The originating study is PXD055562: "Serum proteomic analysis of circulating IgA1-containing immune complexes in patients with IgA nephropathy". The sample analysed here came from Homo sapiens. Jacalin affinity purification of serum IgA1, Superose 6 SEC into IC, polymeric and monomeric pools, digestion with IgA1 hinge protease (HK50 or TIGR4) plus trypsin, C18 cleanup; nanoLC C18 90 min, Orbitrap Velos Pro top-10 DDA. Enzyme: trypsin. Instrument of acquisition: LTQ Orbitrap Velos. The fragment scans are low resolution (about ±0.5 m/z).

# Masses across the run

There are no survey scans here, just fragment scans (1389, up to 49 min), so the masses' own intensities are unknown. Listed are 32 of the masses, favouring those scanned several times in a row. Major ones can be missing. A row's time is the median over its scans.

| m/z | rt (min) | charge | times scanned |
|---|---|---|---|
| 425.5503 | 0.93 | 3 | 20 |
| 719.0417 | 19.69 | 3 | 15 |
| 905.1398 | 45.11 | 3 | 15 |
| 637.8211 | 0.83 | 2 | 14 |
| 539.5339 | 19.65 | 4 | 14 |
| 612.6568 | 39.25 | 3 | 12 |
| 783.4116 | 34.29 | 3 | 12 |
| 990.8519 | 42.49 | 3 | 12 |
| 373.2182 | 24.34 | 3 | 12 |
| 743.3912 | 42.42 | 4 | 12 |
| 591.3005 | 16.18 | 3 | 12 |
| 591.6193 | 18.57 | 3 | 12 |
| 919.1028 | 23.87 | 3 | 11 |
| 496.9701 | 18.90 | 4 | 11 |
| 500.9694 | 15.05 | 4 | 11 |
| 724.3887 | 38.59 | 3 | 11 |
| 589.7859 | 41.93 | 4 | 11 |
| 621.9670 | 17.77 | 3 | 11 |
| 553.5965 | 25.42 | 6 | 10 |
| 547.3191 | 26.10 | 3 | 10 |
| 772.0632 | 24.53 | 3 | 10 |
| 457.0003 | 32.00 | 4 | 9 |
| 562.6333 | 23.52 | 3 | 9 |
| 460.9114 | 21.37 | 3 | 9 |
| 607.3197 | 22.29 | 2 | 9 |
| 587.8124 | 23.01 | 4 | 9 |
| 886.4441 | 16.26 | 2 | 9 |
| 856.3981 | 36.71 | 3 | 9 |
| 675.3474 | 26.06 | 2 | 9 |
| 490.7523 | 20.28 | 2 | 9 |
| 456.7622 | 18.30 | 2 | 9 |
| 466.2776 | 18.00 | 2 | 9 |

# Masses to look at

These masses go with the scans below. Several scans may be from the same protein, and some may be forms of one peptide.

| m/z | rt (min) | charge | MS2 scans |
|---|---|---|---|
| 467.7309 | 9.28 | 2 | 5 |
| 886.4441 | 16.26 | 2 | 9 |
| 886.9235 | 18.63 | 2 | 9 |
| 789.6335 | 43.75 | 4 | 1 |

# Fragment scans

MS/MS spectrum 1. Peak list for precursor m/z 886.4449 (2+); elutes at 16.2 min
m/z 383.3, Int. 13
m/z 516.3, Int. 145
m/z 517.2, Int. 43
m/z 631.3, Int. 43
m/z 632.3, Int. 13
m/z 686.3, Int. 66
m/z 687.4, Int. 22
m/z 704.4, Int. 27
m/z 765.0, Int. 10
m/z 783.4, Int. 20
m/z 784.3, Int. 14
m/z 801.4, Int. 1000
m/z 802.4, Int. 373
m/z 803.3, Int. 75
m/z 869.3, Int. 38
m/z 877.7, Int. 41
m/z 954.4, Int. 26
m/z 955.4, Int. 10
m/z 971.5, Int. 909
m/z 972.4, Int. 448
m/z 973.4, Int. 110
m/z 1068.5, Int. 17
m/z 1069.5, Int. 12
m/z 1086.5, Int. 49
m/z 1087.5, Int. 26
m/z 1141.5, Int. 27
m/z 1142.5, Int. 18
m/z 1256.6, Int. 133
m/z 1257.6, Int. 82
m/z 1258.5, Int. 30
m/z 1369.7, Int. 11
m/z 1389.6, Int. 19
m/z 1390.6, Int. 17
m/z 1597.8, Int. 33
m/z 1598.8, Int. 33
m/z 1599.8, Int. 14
Fragment annotation:
| m/z | ion |
|---|---|
| 516.3 | y4 |
| 631.3 | y5 +D |
| 971.5 | y8 +PNE |
| 1086.5 | y9 +D |
| 383.3 | b3 +IIR |
| 686.3 | b6 +SSE |
| 801.4 | b7 +D |
| 1141.5 | b10 +PNE |
| 1256.6 | b11 +D |
| 1369.7 | b12 +I |
| 1597.8 | b14 +VE |
| 954.4 | y8-NH3 |
| 1068.5 | y9-H2O |
| 783.4 | b7-H2O |
| 877.7 | parent-H2O^2+ |
| 517.2 | y4 isotope |
| 632.3 | y5 isotope |
| 687.4 | b6 isotope |
| 802.4 | b7 isotope |
| 955.4 | y8-NH3 isotope |
| 972.4 | y8 isotope |
| 1087.5 | y9 isotope |
| 1142.5 | b10 isotope |
| 1257.6 | b11 isotope |
| 1598.8 | b14 isotope |
Ranking:
* IIRSSEDPNEDIVER - near certain, 99%

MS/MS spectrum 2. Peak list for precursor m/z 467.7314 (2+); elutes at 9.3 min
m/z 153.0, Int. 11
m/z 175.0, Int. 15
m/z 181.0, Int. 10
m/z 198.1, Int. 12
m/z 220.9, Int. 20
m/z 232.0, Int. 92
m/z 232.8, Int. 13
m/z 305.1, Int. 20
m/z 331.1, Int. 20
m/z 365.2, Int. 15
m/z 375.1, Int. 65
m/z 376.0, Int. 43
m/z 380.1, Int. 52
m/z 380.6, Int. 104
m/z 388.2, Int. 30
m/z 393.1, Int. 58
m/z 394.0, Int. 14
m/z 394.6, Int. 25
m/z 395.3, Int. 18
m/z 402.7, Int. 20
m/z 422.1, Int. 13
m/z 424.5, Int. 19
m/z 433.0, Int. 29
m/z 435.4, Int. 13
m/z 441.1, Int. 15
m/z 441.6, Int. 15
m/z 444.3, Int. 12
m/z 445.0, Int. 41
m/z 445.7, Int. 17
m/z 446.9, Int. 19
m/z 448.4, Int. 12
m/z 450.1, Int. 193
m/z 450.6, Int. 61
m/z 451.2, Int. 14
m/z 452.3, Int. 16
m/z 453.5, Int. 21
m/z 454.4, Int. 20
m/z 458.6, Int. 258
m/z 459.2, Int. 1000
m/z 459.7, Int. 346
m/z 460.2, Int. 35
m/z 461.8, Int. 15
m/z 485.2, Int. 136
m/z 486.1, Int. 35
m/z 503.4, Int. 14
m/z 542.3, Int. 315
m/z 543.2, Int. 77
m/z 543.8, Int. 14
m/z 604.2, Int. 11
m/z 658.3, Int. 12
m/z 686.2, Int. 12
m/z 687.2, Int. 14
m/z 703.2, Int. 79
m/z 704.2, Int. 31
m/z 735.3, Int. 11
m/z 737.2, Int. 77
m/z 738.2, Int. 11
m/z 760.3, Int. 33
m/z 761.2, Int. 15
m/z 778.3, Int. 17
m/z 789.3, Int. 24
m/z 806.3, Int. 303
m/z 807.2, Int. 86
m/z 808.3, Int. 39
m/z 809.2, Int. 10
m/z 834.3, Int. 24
Fragment annotation:
| m/z | ion |
|---|---|
| 232.0 | y2 +GR |
| 388.2 | y3 +R |
| 485.2 | y4 +P |
| 542.3 | y5 +G |
| 393.1 | b4 |
| 450.1 | b5 +G |
| 703.2 | b7 +PR |
| 375.1 | b4-H2O |
| 380.6 | y7^2+ or b8^2+ |
| 458.6 | parent-H2O^2+ |
| 459.7 | parent-NH3^2+ |
| 394.0 | b4 isotope |
| 486.1 | y4 isotope |
| 543.2 | y5 isotope |
| 704.2 | b7 isotope |
Ranking:
* SSSMGPRGR - long shot, 30%
* SSSMGRPGR - long shot, 20%
* QASEMRGR - long shot, 5%
* other - toss-up, 45%

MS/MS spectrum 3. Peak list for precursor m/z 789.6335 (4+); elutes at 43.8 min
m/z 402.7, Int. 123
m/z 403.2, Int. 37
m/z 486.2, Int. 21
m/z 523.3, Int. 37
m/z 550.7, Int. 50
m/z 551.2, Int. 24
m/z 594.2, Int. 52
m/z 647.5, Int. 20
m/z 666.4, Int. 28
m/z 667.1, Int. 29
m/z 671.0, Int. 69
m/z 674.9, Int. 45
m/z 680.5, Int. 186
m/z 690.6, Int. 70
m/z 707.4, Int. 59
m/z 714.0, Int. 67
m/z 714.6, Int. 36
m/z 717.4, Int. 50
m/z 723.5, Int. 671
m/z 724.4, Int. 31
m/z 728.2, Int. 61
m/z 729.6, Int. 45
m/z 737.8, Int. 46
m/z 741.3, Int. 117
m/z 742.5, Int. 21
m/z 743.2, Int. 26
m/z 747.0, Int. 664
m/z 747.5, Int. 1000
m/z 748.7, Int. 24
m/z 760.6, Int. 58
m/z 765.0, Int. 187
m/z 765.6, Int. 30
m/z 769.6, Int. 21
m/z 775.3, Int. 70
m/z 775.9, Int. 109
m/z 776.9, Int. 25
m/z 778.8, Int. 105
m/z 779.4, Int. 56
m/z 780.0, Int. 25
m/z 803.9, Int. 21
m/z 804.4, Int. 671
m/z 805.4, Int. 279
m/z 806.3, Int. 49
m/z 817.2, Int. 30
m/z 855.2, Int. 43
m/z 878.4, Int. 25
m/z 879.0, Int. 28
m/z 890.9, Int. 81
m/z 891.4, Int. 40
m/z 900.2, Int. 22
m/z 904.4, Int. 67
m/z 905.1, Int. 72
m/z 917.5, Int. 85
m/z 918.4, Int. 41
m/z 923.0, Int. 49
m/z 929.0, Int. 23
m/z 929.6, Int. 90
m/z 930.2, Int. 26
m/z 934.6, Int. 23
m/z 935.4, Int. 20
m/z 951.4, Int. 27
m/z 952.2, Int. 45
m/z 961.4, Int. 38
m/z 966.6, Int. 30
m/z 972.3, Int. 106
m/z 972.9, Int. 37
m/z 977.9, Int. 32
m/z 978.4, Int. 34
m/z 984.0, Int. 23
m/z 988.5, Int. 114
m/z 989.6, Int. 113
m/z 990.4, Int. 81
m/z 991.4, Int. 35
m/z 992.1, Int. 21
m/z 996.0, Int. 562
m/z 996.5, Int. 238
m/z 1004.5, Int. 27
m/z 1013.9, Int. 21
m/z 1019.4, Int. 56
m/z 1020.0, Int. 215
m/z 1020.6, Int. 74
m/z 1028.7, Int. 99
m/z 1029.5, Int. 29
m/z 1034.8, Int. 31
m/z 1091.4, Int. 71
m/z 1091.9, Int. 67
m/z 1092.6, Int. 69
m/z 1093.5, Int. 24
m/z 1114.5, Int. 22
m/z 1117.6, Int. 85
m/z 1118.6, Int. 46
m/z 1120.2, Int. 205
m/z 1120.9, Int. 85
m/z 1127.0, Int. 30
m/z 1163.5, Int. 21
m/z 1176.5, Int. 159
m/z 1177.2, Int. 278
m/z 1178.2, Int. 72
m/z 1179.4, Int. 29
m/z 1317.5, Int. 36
Fragment annotation:
| m/z | ion |
|---|---|
| 523.3 | y4 |
| 707.4 | y6 +LA |
| 804.4 | y7 +P |
| 402.7 | y7^2+ |
| 917.5 | y8 +L |
| 988.5 | y9 +A |
| 1117.6 | y10 +E |
| 890.9 | y23^3+ |
| 972.3 | y25^3+ +ED |
| 996.0 | y26^3+ +A |
| 486.2 | b5 |
| 1020.0 | b18^2+ |
| 680.5 | b18^3+ |
| 723.5 | b19^3+ +E |
| 1120.2 | b20^2+ +A |
| 747.0 | b20^3+ |
| 1176.5 | b21^2+ +L |
| 805.4 | y7 isotope |
| 918.4 | y8 isotope |
| 1118.6 | y10 isotope |
Ranking:
* VAAEDWKKGETFSC[+45.9877]M[+15.9949]VGHEALPLAFTQK - very likely, 90%

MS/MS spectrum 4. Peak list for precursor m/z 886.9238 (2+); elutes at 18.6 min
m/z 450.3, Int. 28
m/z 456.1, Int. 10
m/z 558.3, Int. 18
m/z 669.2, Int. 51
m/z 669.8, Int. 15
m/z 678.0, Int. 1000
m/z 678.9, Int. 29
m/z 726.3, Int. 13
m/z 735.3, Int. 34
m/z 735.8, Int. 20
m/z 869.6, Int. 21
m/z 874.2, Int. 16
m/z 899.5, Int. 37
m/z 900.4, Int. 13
Fragment annotation:
| m/z | ion |
|---|---|
| 558.3 | y4 |
| 899.5 | y7 +IVE |
| 450.3 | y7^2+ |
| 678.0 | y11^2+ |
| 735.3 | y12^2+ +D |
| 900.4 | y7 isotope |
Ranking:
* SSEDPNEDIVERNIR - very likely, 90%

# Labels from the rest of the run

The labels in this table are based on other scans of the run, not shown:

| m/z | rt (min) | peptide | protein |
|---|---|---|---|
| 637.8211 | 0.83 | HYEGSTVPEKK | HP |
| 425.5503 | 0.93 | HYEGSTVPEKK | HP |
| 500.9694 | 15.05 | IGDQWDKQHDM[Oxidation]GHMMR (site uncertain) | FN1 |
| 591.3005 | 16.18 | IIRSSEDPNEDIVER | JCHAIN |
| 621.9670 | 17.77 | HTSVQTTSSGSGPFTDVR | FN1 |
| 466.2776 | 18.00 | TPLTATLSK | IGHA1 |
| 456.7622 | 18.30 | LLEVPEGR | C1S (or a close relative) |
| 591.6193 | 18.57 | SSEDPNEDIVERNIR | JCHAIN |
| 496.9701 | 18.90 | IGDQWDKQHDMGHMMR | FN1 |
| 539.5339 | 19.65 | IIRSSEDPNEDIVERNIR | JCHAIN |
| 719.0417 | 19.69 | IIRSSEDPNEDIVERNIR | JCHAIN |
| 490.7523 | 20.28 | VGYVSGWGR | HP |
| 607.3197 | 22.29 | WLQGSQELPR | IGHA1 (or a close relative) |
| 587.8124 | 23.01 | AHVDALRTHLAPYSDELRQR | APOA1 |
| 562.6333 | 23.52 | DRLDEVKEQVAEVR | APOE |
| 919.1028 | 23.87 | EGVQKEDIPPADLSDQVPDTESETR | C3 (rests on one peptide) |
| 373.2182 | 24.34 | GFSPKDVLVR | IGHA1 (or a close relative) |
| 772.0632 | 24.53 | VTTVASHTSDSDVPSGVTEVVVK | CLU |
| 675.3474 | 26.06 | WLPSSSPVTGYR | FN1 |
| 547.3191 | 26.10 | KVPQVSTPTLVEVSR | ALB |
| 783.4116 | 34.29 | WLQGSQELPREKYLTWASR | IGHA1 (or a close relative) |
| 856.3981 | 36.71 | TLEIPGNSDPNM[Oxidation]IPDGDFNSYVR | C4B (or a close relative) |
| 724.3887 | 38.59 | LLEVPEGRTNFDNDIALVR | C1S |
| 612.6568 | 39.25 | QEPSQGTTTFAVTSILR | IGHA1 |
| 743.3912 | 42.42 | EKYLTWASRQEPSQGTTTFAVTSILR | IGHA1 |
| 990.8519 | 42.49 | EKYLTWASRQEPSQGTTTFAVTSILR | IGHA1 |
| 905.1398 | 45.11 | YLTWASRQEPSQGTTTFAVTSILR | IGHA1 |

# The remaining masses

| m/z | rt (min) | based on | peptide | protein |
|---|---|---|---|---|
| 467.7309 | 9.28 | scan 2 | SSSMGPRGR (only a guess) | - |
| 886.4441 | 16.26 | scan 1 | IIRSSEDPNEDIVER | JCHAIN |
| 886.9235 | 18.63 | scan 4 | SSEDPNEDIVERNIR | JCHAIN |
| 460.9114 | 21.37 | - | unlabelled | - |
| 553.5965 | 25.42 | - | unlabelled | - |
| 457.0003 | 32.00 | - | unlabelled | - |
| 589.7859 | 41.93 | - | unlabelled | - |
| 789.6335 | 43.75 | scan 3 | VAAEDWKKGETFSC[+45.9877]M[+15.9949]VGHEALPLAFTQK | IGHA2 (or a close relative) |

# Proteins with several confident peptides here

- Scans 1 and 4: 2 peptides of Immunoglobulin J chain (JCHAIN, P01591). These scans cover residues 44-61 of its 159 residues.